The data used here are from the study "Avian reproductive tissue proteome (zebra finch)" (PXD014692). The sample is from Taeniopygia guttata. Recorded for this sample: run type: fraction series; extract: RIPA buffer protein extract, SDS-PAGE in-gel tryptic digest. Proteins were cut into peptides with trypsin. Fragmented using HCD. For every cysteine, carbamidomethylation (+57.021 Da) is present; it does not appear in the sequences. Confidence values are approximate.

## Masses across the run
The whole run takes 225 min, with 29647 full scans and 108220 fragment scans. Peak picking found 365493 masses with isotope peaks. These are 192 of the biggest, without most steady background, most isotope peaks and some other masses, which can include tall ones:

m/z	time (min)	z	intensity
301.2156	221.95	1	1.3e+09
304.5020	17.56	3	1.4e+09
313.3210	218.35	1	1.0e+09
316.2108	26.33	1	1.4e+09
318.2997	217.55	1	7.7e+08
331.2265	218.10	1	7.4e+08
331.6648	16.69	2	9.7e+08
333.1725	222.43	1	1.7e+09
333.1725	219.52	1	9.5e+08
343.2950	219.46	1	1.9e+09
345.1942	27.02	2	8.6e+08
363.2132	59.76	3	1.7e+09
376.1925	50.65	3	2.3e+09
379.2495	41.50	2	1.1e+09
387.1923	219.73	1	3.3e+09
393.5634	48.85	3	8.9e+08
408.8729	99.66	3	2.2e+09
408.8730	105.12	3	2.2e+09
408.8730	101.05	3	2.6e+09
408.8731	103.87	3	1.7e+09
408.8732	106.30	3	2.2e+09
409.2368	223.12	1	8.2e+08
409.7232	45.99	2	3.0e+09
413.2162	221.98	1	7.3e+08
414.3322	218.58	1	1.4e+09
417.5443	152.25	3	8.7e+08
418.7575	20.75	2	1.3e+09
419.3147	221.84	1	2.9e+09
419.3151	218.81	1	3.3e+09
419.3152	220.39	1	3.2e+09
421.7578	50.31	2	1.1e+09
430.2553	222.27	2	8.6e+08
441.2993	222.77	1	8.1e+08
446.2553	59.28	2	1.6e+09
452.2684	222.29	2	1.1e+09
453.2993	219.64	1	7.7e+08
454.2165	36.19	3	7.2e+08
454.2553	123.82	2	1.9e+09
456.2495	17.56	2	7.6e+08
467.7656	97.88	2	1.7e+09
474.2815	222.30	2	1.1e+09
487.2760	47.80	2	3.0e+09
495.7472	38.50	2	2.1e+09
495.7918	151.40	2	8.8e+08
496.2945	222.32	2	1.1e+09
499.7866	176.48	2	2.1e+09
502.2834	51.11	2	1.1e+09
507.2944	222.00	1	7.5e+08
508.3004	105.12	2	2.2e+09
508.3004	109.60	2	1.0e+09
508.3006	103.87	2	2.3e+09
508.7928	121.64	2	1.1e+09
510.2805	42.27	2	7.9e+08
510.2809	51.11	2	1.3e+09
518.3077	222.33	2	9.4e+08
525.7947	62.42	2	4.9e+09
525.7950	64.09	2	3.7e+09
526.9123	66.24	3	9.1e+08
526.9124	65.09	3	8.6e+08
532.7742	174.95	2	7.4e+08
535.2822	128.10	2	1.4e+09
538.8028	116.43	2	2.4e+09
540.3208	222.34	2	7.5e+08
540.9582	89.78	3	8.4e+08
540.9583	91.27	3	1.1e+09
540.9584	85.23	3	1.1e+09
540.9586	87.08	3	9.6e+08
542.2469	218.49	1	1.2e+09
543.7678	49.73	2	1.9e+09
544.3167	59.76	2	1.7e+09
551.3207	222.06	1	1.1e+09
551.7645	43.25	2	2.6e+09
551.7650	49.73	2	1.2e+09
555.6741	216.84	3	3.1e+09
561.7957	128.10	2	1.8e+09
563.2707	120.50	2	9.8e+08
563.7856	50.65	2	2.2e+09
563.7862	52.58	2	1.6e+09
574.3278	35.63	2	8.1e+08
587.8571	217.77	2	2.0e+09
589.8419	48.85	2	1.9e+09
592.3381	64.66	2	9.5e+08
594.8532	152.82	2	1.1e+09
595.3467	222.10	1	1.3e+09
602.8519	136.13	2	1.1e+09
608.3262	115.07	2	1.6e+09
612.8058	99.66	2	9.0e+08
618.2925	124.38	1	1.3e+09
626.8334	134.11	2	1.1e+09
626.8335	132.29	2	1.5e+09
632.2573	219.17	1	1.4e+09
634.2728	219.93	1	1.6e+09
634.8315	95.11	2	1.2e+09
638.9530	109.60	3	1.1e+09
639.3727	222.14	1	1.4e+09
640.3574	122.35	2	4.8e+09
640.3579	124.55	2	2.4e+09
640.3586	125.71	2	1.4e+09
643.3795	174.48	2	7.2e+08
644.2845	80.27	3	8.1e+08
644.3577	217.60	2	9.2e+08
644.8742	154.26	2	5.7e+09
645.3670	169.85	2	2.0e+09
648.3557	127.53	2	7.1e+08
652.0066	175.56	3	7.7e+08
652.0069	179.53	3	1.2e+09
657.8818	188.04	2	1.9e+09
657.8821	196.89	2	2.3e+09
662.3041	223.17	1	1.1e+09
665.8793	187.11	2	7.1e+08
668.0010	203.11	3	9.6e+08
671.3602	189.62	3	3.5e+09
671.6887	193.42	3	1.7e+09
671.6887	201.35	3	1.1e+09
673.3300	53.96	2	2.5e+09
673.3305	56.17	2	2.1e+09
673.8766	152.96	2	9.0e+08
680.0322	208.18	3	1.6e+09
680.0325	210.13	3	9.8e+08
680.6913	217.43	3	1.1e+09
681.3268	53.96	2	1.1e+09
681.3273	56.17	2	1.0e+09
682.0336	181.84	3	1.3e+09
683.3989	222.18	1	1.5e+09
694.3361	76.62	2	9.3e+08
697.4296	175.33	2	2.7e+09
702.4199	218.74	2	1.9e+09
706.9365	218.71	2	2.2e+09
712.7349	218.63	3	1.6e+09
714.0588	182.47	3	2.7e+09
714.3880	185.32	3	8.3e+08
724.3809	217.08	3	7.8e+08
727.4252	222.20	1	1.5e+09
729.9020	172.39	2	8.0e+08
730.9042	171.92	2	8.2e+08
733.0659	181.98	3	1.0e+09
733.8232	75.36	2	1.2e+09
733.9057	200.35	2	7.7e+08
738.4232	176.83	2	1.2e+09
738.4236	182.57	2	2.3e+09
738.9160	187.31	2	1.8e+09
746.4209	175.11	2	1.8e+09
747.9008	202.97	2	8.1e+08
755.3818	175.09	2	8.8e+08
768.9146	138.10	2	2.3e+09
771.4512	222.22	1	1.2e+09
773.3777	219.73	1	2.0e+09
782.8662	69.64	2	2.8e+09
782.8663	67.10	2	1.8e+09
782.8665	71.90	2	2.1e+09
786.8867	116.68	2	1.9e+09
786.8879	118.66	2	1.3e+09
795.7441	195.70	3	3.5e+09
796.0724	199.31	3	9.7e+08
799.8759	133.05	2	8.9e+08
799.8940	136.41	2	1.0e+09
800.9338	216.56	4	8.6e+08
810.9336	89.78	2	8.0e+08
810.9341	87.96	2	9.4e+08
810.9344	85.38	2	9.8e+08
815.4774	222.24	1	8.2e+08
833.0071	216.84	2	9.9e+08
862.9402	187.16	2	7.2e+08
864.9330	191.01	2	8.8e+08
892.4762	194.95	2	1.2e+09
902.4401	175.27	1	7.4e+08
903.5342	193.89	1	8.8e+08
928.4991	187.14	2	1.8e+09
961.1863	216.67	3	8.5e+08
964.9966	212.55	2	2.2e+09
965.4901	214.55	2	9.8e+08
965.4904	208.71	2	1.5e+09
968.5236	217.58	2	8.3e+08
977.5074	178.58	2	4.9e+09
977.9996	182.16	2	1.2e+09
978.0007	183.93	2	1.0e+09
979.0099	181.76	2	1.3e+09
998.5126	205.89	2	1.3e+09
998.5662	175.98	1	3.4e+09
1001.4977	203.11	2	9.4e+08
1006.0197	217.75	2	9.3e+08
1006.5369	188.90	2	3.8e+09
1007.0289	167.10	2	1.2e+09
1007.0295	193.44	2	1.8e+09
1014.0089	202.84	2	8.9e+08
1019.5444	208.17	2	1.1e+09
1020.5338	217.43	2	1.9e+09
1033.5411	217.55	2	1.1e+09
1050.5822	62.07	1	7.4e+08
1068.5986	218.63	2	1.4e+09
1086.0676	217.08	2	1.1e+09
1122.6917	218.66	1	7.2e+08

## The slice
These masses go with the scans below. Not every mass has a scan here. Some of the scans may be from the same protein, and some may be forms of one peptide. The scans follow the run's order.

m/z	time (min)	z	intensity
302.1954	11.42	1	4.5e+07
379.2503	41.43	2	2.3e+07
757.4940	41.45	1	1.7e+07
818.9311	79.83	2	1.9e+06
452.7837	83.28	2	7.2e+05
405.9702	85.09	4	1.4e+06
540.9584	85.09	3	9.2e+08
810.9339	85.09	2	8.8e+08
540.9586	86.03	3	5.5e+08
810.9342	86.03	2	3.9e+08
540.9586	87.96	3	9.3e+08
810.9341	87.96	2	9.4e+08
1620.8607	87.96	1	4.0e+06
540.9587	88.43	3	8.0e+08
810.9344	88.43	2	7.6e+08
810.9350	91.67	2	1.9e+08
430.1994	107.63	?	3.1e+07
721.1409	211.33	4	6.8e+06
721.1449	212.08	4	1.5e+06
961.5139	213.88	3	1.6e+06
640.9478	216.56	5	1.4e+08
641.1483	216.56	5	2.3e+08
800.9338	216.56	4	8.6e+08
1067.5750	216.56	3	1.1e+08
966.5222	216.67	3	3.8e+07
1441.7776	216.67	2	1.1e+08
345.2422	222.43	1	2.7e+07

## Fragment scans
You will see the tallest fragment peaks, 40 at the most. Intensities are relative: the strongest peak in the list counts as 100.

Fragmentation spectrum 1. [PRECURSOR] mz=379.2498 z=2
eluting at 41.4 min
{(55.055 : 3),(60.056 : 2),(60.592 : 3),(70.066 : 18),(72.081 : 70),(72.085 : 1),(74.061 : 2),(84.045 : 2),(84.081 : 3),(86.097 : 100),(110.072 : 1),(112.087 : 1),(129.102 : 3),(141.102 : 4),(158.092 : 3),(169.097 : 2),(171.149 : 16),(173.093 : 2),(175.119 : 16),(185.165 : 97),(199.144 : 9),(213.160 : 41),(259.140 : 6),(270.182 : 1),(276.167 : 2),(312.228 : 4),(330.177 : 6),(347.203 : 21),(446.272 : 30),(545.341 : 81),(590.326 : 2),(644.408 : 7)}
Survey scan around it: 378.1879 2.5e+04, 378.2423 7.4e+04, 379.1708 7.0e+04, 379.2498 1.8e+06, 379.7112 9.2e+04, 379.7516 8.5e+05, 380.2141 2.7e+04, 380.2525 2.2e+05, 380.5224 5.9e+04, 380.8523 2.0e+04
Top hit: LVVVATR
Confidence: firm
Alternatives: none found
Protein: Hemoglobin alpha, subunit A (HBAA, B5G3P7) (or a close relative)
Fragment matches: 86.10: Imm-L/I, 185.17: a2, 545.34: y5, 72.08: Imm-V, 213.16: b2, 446.27: y4, 347.20: y3, 175.12: y1, 171.15: internal VV-CO, 199.14: internal VV, 644.41: y6, 259.14: y2-NH3, 330.18: y3-NH3, 312.23: b3, 158.09: y1-NH3, 276.17: y2, 173.09: internal AT, 74.06: Imm-T, 270.18: internal VVA, 112.09: Imm-R-NH3

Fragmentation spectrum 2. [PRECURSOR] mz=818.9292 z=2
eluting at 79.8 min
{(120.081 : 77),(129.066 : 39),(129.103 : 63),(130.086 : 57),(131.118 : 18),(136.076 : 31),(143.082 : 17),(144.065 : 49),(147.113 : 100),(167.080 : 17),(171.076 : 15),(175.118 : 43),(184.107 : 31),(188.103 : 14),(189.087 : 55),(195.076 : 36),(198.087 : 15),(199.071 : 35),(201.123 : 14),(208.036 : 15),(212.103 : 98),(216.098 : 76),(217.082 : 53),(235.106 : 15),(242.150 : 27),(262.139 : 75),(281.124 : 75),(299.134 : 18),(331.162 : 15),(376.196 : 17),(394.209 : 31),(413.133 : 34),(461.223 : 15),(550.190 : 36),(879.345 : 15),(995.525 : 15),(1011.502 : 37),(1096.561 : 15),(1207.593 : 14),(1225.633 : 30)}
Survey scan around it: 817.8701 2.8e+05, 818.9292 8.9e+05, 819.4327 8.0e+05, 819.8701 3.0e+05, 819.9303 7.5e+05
Top hit: NPSLLTPEVH[+15.9949]ASLDK
Confidence: speculative
Alternatives: NPSLLTP[+15.9949]EVHASLDK, speculative
Protein: Hemoglobin alpha, subunit A (HBAA, B5G3P7) (or a close relative), if the peptide is right
Fragment matches (first sequence): 147.11: y1, 212.10: b2, 262.14: y2, 281.12: b3-H2O, 129.10: y1-H2O, 130.09: y1-NH3, 1011.50: y9, 195.08: b2-NH3, 394.21: b4-H2O, 184.11: a2, 1225.63: y11, 299.13: b3, 201.12: internal SL

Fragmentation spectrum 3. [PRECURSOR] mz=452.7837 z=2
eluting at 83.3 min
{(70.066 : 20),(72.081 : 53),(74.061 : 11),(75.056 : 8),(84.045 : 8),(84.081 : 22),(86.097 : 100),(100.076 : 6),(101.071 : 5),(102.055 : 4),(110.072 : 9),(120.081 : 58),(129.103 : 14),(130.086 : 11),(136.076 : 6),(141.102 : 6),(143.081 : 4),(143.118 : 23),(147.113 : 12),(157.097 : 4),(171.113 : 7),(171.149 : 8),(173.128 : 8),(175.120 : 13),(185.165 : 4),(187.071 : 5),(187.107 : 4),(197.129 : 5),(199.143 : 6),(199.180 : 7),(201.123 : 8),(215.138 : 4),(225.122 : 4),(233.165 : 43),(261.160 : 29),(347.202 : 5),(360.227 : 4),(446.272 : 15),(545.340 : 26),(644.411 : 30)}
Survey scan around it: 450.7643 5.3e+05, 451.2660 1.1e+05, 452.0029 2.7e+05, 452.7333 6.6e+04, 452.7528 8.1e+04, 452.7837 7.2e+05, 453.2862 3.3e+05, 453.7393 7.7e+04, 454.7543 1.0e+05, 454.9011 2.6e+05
Compared with scan 1, the neutral mass is about 147.07 Da heavier. Shared peaks include scan 1's y1, y3, y4, y5 and y6. Shifted by that mass: scan 1's b2 to 360.23 (b3 here).
Top hit: FLVVVATR
Confidence: firm
Alternatives: none found
Protein: Hemoglobin alpha, subunit A (HBAA, B5G3P7) (or a close relative)
Fragment matches: 86.10: Imm-L/I, 120.08: Imm-F, 72.08: Imm-V, 233.17: a2, 644.41: y6, 261.16: b2, 545.34: y5, 143.12: internal VA-CO, 446.27: y4, 175.12: y1, 74.06: Imm-T, 171.15: internal VV-CO, 171.11: internal VA, 199.14: internal VV, 347.20: y3, 360.23: b3

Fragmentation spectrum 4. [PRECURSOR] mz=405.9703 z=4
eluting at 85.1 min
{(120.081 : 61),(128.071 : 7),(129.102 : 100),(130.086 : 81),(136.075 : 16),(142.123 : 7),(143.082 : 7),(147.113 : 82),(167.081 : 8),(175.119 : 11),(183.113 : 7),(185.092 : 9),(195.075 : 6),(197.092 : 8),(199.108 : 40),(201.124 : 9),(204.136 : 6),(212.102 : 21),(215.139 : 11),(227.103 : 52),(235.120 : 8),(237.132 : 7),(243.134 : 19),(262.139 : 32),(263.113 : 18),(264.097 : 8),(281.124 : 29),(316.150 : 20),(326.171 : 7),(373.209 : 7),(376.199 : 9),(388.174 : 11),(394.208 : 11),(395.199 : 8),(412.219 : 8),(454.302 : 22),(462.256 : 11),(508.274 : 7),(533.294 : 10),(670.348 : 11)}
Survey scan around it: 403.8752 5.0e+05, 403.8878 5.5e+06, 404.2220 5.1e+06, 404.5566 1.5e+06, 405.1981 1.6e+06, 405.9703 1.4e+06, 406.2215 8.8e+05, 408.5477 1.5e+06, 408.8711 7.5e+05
Top hit: NPSLLTPEVHASLDK
Confidence: firm
Alternatives: none found
Protein: Hemoglobin alpha, subunit A (HBAA, B5G3P7) (or a close relative)
Fragment matches: 129.10: y1-H2O, 147.11: y1, 130.09: y1-NH3, 262.14: y2, 281.12: b3-H2O, 212.10: b2, 316.15: internal SLD, 462.26: y4, 394.21: b4-H2O, 670.35: y6, 533.29: y5, 412.22: b4, 508.27: b5-NH3, 326.17: internal PEV, 195.08: b2-NH3

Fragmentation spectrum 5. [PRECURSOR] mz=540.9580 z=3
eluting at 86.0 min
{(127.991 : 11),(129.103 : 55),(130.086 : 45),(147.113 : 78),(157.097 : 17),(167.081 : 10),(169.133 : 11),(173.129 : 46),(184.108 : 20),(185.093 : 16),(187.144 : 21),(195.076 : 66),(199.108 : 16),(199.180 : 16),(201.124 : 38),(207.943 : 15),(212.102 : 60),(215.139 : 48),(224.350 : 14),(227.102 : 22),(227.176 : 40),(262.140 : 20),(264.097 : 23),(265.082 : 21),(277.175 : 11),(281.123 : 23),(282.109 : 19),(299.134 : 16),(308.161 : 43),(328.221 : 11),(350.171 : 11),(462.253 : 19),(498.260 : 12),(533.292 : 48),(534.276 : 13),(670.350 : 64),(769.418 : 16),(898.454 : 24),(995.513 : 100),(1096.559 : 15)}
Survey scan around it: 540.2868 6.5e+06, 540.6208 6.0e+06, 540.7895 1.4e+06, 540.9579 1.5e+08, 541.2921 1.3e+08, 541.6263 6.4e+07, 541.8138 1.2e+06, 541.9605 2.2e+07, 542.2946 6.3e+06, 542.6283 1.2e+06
Same neutral mass as scan 4, at another charge. Shared peaks include that scan's b2, y1, y2, y4, y5 and y6.
Top hit: NPSLLTPEVHASLDK
Confidence: firm
Alternatives: none found
Protein: Hemoglobin alpha, subunit A (HBAA, B5G3P7) (or a close relative)
Fragment matches: 995.51: y9, 147.11: y1, 195.08: b2-NH3, 670.35: y6, 212.10: b2, 129.10: y1-H2O, 533.29: y5, 215.14: internal LT, 173.13: internal SL-CO, 130.09: y1-NH3, 227.18: internal LL, 201.12: internal SL, 898.45: y8, 281.12: b3-H2O, 227.10: internal PE, 187.14: internal LT-CO, 184.11: a2, 262.14: y2, 282.11: b3-NH3, 462.25: y4, 157.10: internal PS-CO, 769.42: y7, 299.13: b3, 185.09: internal PS, 199.11: internal TP, 199.18: internal LL-CO, 1096.56: y10, 498.26: y9^2, 328.22: internal LLT, 167.08: internal PS-H2O

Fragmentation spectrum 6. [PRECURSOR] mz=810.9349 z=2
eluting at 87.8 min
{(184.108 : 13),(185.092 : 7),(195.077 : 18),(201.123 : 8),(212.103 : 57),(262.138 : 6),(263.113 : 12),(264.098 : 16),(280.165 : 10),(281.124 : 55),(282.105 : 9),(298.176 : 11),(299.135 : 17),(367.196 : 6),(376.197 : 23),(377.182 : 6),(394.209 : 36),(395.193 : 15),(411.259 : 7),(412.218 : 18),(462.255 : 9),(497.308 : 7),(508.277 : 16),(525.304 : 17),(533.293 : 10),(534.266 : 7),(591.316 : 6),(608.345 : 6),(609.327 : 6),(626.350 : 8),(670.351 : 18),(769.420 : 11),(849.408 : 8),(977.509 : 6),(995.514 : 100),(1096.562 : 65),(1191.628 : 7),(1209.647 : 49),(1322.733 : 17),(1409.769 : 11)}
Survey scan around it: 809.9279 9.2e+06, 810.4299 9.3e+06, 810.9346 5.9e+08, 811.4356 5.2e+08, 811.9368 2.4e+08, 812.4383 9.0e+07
Same neutral mass as scan 5, in a different charge state, but 2 min later. Shared peaks include scan 5's b3, y2, y4, y5, y6, y7, y9 and y10.
Top hit: NPSLLTPEVHASLDK
Confidence: firm
Alternatives: none found
Protein: Hemoglobin alpha, subunit A (HBAA, B5G3P7) (or a close relative)
Fragment matches: 995.51: y9, 1096.56: y10, 212.10: b2, 281.12: b3-H2O, 1209.65: y11, 394.21: b4-H2O, 195.08: b2-NH3, 670.35: y6, 412.22: b4, 525.30: b5, 1322.73: y12, 299.14: b3, 508.28: b5-NH3, 395.19: b4-NH3, 184.11: a2, 1409.77: y13, 298.18: internal PSL, 769.42: y7, 533.29: y5, 280.17: internal PSL-H2O, 282.11: b3-NH3, 462.26: y4, 626.35: b6, 201.12: internal SL, 534.27: internal PEVHA, 185.09: internal PS, 1191.63: y11-H2O, 411.26: internal PSLL, 497.31: a5, 609.33: b6-NH3, 977.51: y9-H2O, 262.14: y2, 608.35: b6-H2O

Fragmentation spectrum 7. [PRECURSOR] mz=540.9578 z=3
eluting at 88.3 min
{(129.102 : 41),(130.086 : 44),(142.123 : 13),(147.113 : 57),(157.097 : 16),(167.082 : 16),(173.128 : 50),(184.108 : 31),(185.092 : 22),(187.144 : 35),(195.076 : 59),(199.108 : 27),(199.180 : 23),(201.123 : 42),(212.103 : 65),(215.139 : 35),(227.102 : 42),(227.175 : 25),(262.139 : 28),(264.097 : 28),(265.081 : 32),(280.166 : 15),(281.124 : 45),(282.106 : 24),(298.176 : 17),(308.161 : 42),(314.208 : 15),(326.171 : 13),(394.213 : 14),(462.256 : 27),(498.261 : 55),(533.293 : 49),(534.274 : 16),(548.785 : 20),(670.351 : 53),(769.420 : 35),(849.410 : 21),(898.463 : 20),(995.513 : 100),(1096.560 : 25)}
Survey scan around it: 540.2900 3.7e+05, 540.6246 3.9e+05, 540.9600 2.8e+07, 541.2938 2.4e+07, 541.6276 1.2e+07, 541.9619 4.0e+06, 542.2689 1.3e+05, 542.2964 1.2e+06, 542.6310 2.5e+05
Same neutral mass as scan 4, at another charge, but 3 min later. The peaks in common include that scan's b2, y1, y2, y4, y5 and y6.
Top hit: NPSLLTPEVHASLDK
Confidence: firm
Alternatives: none found
Protein: Hemoglobin alpha, subunit A (HBAA, B5G3P7) (or a close relative)
Fragment matches: 995.51: y9, 212.10: b2, 195.08: b2-NH3, 147.11: y1, 498.26: y9^2, 670.35: y6, 173.13: internal SL-CO, 533.29: y5, 281.12: b3-H2O, 130.09: y1-NH3, 227.10: internal PE, 308.16: internal PEV-H2O, 201.12: internal SL, 129.10: y1-H2O, 769.42: y7, 187.14: internal LT-CO, 215.14: internal LT, 184.11: a2, 262.14: y2, 199.11: internal TP, 462.26: y4, 1096.56: y10, 227.18: internal LL, 282.11: b3-NH3, 199.18: internal LL-CO, 185.09: internal PS, 548.79: y10^2, 898.46: y8, 298.18: internal PSL, 167.08: internal PS-H2O, 157.10: internal PS-CO, 280.17: internal PSL-H2O, 314.21: internal SLL, 394.21: b4-H2O, 326.17: internal PEV

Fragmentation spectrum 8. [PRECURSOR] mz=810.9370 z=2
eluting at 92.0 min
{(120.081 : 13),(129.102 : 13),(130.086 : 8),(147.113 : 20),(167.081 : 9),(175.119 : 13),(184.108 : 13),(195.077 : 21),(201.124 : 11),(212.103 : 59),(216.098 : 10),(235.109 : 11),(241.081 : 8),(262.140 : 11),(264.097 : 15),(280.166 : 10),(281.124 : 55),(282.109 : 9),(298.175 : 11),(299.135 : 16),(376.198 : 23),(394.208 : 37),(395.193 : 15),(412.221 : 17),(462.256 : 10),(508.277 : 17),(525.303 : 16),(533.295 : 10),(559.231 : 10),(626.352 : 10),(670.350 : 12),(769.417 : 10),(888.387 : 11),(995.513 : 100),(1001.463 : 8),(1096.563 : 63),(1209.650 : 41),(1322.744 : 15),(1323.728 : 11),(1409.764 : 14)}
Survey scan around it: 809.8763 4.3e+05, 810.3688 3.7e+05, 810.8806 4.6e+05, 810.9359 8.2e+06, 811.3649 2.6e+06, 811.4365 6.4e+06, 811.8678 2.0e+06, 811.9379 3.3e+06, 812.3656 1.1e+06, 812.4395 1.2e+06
The same precursor as scan 6, but 4 min later. The peaks in common include scan 6's y5, y6, y7, y9, y10, y11, y12 and y13.
Top hit: NPSLLTPEVHASLDK
Confidence: firm
Alternatives: none found
Protein: Hemoglobin alpha, subunit A (HBAA, B5G3P7) (or a close relative)
Fragment matches: 995.51: y9, 1096.56: y10, 212.10: b2, 281.12: b3-H2O, 1209.65: y11, 394.21: b4-H2O, 195.08: b2-NH3, 147.11: y1, 508.28: b5-NH3, 412.22: b4, 299.14: b3, 525.30: b5, 1322.74: y12, 395.19: b4-NH3, 1409.76: y13, 184.11: a2, 129.10: y1-H2O, 670.35: y6, 201.12: internal SL, 298.18: internal PSL, 262.14: y2, 626.35: b6, 769.42: y7, 462.26: y4, 280.17: internal PSL-H2O, 533.30: y5, 282.11: b3-NH3, 130.09: y1-NH3

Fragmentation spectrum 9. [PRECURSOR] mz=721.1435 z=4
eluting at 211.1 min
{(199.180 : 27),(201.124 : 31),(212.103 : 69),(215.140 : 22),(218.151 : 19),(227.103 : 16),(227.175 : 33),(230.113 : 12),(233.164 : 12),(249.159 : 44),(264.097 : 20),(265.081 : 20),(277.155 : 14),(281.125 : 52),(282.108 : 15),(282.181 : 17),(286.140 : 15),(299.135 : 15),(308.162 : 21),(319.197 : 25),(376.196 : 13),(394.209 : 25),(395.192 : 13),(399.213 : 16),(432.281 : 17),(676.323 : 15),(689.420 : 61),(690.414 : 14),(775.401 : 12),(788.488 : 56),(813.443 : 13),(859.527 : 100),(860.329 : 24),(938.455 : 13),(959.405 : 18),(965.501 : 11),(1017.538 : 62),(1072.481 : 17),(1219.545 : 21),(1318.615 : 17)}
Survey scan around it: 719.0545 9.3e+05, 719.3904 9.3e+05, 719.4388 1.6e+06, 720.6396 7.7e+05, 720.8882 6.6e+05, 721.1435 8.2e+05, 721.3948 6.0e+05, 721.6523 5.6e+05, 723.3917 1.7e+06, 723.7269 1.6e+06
Top hit: NPSLLTPEVHASLDKFLCAVGTVLTAK
Confidence: good
Alternatives: none found
Protein: Hemoglobin alpha, subunit A (HBAA, B5G3P7) (or a close relative)
Fragment matches: 859.53: y9, 212.10: b2, 689.42: y7, 788.49: y8, 281.13: b3-H2O, 227.18: internal LL, 201.12: y2-NH3, 199.18: internal LL-CO, 394.21: b4-H2O, 319.20: y3, 215.14: internal LT, 218.15: y2, 432.28: y4, 227.10: internal PE, 299.14: b3, 282.11: b3-NH3, 395.19: b4-NH3

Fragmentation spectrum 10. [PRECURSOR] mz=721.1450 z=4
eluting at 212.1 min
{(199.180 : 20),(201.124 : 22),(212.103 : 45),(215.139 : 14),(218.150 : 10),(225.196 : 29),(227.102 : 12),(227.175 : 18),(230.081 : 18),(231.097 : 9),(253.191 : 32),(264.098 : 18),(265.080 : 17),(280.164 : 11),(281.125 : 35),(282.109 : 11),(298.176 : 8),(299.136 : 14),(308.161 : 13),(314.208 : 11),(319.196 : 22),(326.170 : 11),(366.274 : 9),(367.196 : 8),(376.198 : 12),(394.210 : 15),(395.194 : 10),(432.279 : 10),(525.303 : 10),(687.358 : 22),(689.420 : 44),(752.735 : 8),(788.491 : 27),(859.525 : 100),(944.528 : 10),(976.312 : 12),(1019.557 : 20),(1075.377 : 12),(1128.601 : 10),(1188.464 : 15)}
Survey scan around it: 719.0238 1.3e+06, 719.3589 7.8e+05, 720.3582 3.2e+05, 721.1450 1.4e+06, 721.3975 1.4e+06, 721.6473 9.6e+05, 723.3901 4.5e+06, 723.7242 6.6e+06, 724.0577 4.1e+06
The same precursor as scan 9. The peaks in common include that scan's b2, b3, y2, y3, y4, y7, y8 and y9.
Top hit: NPSLLTPEVHASLDKFLCAVGTVLTAK
Confidence: good
Alternatives: none found
Protein: Hemoglobin alpha, subunit A (HBAA, B5G3P7) (or a close relative)
Fragment matches: 859.53: y9, 212.10: b2, 689.42: y7, 281.13: b3-H2O, 788.49: y8, 201.12: y2-NH3, 319.20: y3, 199.18: internal LL-CO, 1019.56: y10, 227.18: internal LL, 394.21: b4-H2O, 215.14: internal LT, 299.14: b3, 308.16: internal PEV-H2O, 227.10: internal PE, 326.17: internal PEV, 282.11: b3-NH3, 280.16: internal PSL-H2O, 314.21: internal SLL, 395.19: b4-NH3, 432.28: y4, 1128.60: y21^2, 525.30: b5, 218.15: y2, 298.18: internal PSL, 752.74: y21^3

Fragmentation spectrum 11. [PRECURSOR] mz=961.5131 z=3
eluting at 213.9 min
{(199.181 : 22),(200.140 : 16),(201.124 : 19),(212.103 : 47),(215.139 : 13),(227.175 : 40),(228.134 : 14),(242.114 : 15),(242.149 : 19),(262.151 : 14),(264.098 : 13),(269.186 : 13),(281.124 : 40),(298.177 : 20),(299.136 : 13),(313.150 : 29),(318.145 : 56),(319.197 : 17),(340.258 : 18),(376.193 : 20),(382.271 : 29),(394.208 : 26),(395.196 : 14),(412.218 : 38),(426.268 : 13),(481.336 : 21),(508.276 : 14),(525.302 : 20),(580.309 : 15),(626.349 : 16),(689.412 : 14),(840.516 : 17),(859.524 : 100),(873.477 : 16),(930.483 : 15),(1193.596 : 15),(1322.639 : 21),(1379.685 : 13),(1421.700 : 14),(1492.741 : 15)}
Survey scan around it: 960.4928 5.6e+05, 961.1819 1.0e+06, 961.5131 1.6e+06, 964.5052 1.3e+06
Top hit: NPSLLTPEVHASLDKFLCAVGTVLTAK isolated at M+1
Confidence: good
Alternatives: none found
Protein: Hemoglobin alpha, subunit A (HBAA, B5G3P7) (or a close relative)
Fragment matches: 859.52: y9, 212.10: b2, 281.12: b3-H2O, 227.18: internal LL, 412.22: b4, 394.21: b4-H2O, 199.18: internal LL-CO, 298.18: internal PSL, 525.30: b5, 201.12: y2-NH3, 319.20: y3, 200.14: y2-H2O, 626.35: b6, 580.31: b11^2, 228.13: internal AVG, 508.28: b5-NH3, 395.20: b4-NH3, 689.41: y7, 215.14: internal LT, 299.14: b3

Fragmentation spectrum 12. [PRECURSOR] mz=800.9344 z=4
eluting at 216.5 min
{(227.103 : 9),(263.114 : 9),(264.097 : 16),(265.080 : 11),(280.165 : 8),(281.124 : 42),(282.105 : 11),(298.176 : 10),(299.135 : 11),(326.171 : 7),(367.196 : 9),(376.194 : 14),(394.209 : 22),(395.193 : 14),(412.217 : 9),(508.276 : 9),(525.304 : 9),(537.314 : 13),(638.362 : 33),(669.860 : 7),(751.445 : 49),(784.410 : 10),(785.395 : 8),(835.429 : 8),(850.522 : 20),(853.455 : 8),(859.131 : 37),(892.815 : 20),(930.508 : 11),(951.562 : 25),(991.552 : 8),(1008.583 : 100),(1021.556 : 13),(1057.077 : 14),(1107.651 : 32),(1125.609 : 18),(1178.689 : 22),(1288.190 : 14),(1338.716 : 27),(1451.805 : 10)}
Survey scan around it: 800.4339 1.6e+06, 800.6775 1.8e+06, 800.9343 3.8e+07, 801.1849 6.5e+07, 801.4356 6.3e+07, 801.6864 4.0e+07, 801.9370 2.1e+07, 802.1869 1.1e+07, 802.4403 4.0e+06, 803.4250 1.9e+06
Compared with scan 10, this peptide measures about 319.16 Da heavier. Shared peaks include that scan's b3 and b5. Shifted by that mass: that scan's y2 to 537.31 (y4 here), y3 to 638.36 (y5 here), y4 to 751.45 (y6 here), y7 to 1008.58 (y9 here), y8 to 1107.65 (y10 here).
Top hit: NPSLLTPEVHASLDKFLCAVGTVLTAKYR
Confidence: firm
Alternatives: none found
Protein: Hemoglobin alpha, subunit A (HBAA, B5G3P7) (or a close relative)
Fragment matches: 1008.58: y9, 751.45: y6, 281.12: b3-H2O, 859.13: y23^3, 638.36: y5, 1107.65: y10, 1338.72: y12, 951.56: y8, 394.21: b4-H2O, 1178.69: y11, 850.52: y7, 892.82: y24^3, 1125.61: y20^2, 1288.19: y23^2, 1057.08: y19^2, 395.19: b4-NH3, 1021.56: y18^2, 537.31: y4, 282.11: b3-NH3, 930.51: y25^3, 299.14: b3, 298.18: internal PSL, 784.41: b22^3, 1451.81: y13, 508.28: b5-NH3, 525.30: b5, 227.10: internal PE, 412.22: b4, 991.55: y9-NH3, 280.17: internal PSL-H2O, 835.43: b8-NH3, 326.17: internal PEV, 669.86: y12^2

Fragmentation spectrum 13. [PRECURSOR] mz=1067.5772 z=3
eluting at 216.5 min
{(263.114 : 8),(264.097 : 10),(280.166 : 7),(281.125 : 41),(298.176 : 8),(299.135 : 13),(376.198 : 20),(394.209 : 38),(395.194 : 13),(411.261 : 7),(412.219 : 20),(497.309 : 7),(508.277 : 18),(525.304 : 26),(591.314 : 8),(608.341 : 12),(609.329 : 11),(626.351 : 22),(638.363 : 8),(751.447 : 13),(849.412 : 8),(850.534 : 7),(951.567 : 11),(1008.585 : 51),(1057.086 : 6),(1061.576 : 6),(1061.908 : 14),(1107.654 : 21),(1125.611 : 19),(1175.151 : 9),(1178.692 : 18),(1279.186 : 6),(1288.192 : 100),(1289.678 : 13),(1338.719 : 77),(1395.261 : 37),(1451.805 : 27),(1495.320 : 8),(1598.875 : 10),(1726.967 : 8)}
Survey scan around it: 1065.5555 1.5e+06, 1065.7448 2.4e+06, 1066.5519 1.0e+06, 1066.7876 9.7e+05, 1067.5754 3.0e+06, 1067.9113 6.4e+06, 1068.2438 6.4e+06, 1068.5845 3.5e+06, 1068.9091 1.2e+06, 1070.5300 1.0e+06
Same neutral mass as scan 12, at another charge and at about the same time. Recurring here: scan 12's y9, y10, y11, y12, y13, y19^2, y20^2 and y23^2.
Top hit: NPSLLTPEVHASLDKFLCAVGTVLTAKYR
Confidence: firm
Alternatives: none found
Protein: Hemoglobin alpha, subunit A (HBAA, B5G3P7) (or a close relative)
Fragment matches: 1288.19: y23^2, 1338.72: y12, 1008.59: y9, 281.13: b3-H2O, 394.21: b4-H2O, 1395.26: y25^2, 1451.81: y13, 525.30: b5, 626.35: b6, 1107.65: y10, 412.22: b4, 1125.61: y20^2, 508.28: b5-NH3, 1178.69: y11, 1061.91: parent-NH3^3, 299.14: b3, 751.45: y6, 395.19: b4-NH3, 608.34: b6-H2O, 609.33: b6-NH3, 951.57: y8, 1598.88: y14, 1175.15: y21^2, 298.18: internal PSL, 638.36: y5, 1495.32: y27^2, 1726.97: y15, 497.31: a5, 411.26: internal PSLL, 280.17: internal PSL-H2O, 1279.19: y23-H2O^2, 1061.58: parent-H2O^3, 1057.09: y19^2

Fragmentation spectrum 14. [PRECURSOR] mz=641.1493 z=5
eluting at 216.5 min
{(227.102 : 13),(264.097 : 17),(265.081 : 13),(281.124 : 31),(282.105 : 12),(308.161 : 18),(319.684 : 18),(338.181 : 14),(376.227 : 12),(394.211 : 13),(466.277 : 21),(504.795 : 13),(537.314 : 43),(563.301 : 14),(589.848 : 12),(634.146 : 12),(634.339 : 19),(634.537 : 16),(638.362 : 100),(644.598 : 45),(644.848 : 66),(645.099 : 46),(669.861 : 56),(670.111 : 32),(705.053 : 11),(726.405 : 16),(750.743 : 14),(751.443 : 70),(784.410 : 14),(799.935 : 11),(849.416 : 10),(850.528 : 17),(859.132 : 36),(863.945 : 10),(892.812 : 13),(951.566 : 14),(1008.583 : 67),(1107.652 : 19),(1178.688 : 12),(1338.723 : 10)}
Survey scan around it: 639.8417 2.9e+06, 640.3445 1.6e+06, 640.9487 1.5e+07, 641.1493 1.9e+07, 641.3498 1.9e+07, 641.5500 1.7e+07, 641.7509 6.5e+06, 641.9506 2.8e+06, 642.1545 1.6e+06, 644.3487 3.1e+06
Top hit: NPSLLTPEVHASLDKFLCAVGTVLTAKYR isolated at M+1
Confidence: firm
Alternatives: none found
Protein: Hemoglobin alpha, subunit A (HBAA, B5G3P7) (or a close relative)
Fragment matches: 638.36: y5, 751.44: y6, 1008.58: y9, 669.86: y12^2, 537.31: y4, 859.13: y23^3, 281.12: b3-H2O, 466.28: y3, 1107.65: y10, 319.68: y5^2, 726.41: y13^2, 784.41: b22^3, 750.74: y20^3, 951.57: y8, 338.18: y2, 227.10: internal PE, 394.21: b4-H2O, 892.81: y24^3, 504.80: y9^2, 589.85: y11^2, 282.11: b3-NH3, 1178.69: y11, 376.23: y6^2, 705.05: y19^3, 799.94: y14^2, 1338.72: y12

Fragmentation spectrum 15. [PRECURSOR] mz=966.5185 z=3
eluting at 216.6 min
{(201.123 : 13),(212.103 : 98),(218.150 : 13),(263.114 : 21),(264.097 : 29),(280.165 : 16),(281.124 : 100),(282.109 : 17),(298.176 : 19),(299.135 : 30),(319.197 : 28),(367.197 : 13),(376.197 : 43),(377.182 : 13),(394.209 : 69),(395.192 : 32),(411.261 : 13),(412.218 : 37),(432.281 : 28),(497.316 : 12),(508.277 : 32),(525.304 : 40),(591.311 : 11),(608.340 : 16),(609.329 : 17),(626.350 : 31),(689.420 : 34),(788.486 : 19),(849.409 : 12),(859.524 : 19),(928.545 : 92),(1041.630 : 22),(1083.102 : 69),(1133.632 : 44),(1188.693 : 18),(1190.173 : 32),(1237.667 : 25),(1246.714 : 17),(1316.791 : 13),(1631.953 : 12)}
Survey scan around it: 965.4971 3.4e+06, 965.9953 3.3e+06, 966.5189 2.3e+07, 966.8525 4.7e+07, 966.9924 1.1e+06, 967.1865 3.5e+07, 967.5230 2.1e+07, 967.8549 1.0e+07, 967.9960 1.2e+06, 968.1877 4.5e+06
Top hit: NPSLLTPEVH[+15.9949]ASLDKFLCAVGTVLTAK
Confidence: speculative
Alternatives: NPSLLTP[+15.9949]EVHASLDKFLCAVGTVLTAK, speculative
Protein: Hemoglobin alpha, subunit A (HBAA, B5G3P7) (or a close relative), if the peptide is right
Fragment matches (first sequence): 281.12: b3-H2O, 212.10: b2, 394.21: b4-H2O, 525.30: b5, 412.22: b4, 689.42: y7, 395.19: b4-NH3, 508.28: b5-NH3, 626.35: b6, 299.14: b3, 432.28: y4, 319.20: y3, 859.52: y9, 298.18: internal PSL, 788.49: y8, 282.11: b3-NH3, 609.33: b6-NH3, 280.17: internal PSL-H2O, 608.34: b6-H2O, 201.12: y2-NH3, 218.15: y2, 411.26: internal PSLL

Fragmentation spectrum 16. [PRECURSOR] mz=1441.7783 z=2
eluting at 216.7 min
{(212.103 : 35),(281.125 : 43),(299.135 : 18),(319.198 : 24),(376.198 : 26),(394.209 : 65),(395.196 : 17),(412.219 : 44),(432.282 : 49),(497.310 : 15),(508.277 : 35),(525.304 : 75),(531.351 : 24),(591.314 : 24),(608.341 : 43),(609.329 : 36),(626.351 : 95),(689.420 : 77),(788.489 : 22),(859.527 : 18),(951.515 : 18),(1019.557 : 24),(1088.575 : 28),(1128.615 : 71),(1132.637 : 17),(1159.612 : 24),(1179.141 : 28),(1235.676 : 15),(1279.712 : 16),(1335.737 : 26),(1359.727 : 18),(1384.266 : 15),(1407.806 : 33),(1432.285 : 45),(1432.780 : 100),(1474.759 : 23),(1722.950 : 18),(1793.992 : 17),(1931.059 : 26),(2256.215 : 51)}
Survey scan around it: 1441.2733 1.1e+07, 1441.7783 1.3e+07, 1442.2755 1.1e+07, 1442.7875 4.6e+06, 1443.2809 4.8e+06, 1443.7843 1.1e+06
Top hit: NPSLLTPEVHASLDKFLCAVGTVLTAK isolated at M+1
Confidence: firm
Alternatives: none found
Protein: Hemoglobin alpha, subunit A (HBAA, B5G3P7) (or a close relative)
Fragment matches: 1432.78: parent-NH3^2, 626.35: b6, 689.42: y7, 525.30: b5, 1128.62: y21^2, 394.21: b4-H2O, 2256.22: y21, 432.28: y4, 1432.29: parent-H2O^2, 412.22: b4, 608.34: b6-H2O, 281.13: b3-H2O, 609.33: b6-NH3, 212.10: b2, 508.28: b5-NH3, 1407.81: y13, 1179.14: y22^2, 1088.58: b10, 1335.74: y25^2, 1931.06: y18, 1159.61: b11, 531.35: y5, 1019.56: y10, 319.20: y3, 1474.76: b14, 788.49: y8, 859.53: y9, 1359.73: b13, 951.52: b9, 1722.95: y16, 299.14: b3, 1793.99: y17, 1132.64: y11, 395.20: b4-NH3, 1279.71: y12, 1384.27: y26^2, 497.31: a5, 1235.68: y23^2

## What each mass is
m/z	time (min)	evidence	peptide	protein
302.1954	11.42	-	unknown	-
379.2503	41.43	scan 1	LVVVATR	HBAA (or a close relative)
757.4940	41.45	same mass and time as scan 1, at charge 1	LVVVATR	HBAA (or a close relative)
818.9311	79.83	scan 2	NPSLLTPEVH[+15.9949]ASLDK (only a guess)	HBAA (or a close relative), if the peptide is right
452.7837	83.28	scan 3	FLVVVATR	HBAA (or a close relative)
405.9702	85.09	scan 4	NPSLLTPEVHASLDK	HBAA (or a close relative)
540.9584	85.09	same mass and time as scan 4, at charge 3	NPSLLTPEVHASLDK	HBAA (or a close relative)
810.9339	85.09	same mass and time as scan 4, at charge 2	NPSLLTPEVHASLDK	HBAA (or a close relative)
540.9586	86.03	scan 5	NPSLLTPEVHASLDK	HBAA (or a close relative)
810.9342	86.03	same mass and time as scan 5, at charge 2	NPSLLTPEVHASLDK	HBAA (or a close relative)
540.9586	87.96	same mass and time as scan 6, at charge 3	NPSLLTPEVHASLDK	HBAA (or a close relative)
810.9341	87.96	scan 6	NPSLLTPEVHASLDK	HBAA (or a close relative)
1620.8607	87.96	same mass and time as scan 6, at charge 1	NPSLLTPEVHASLDK	HBAA (or a close relative)
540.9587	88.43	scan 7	NPSLLTPEVHASLDK	HBAA (or a close relative)
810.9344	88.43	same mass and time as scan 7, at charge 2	NPSLLTPEVHASLDK	HBAA (or a close relative)
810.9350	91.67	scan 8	NPSLLTPEVHASLDK	HBAA (or a close relative)
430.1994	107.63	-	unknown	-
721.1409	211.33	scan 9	NPSLLTPEVHASLDKFLCAVGTVLTAK	HBAA (or a close relative)
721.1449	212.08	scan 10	NPSLLTPEVHASLDKFLCAVGTVLTAK	HBAA (or a close relative)
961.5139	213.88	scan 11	NPSLLTPEVHASLDKFLCAVGTVLTAK isolated at M+1	HBAA (or a close relative)
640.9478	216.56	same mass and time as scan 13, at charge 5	NPSLLTPEVHASLDKFLCAVGTVLTAKYR	HBAA (or a close relative)
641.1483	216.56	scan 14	NPSLLTPEVHASLDKFLCAVGTVLTAKYR isolated at M+1	HBAA (or a close relative)
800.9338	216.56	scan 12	NPSLLTPEVHASLDKFLCAVGTVLTAKYR	HBAA (or a close relative)
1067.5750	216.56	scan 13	NPSLLTPEVHASLDKFLCAVGTVLTAKYR	HBAA (or a close relative)
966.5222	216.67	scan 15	NPSLLTPEVH[+15.9949]ASLDKFLCAVGTVLTAK (only a guess)	HBAA (or a close relative), if the peptide is right
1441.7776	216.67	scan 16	NPSLLTPEVHASLDKFLCAVGTVLTAK isolated at M+1	HBAA (or a close relative)
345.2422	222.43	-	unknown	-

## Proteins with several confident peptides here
- Scans 1, 3, 4, 5, 6, 7, 8, 9, 10, 11, 12, 13, 14 and 16: 5 peptides of Hemoglobin alpha, subunit A (HBAA, B5G3P7). These scans cover residues 106-142 of its 142 residues. Scans 2 and 15 may belong here too.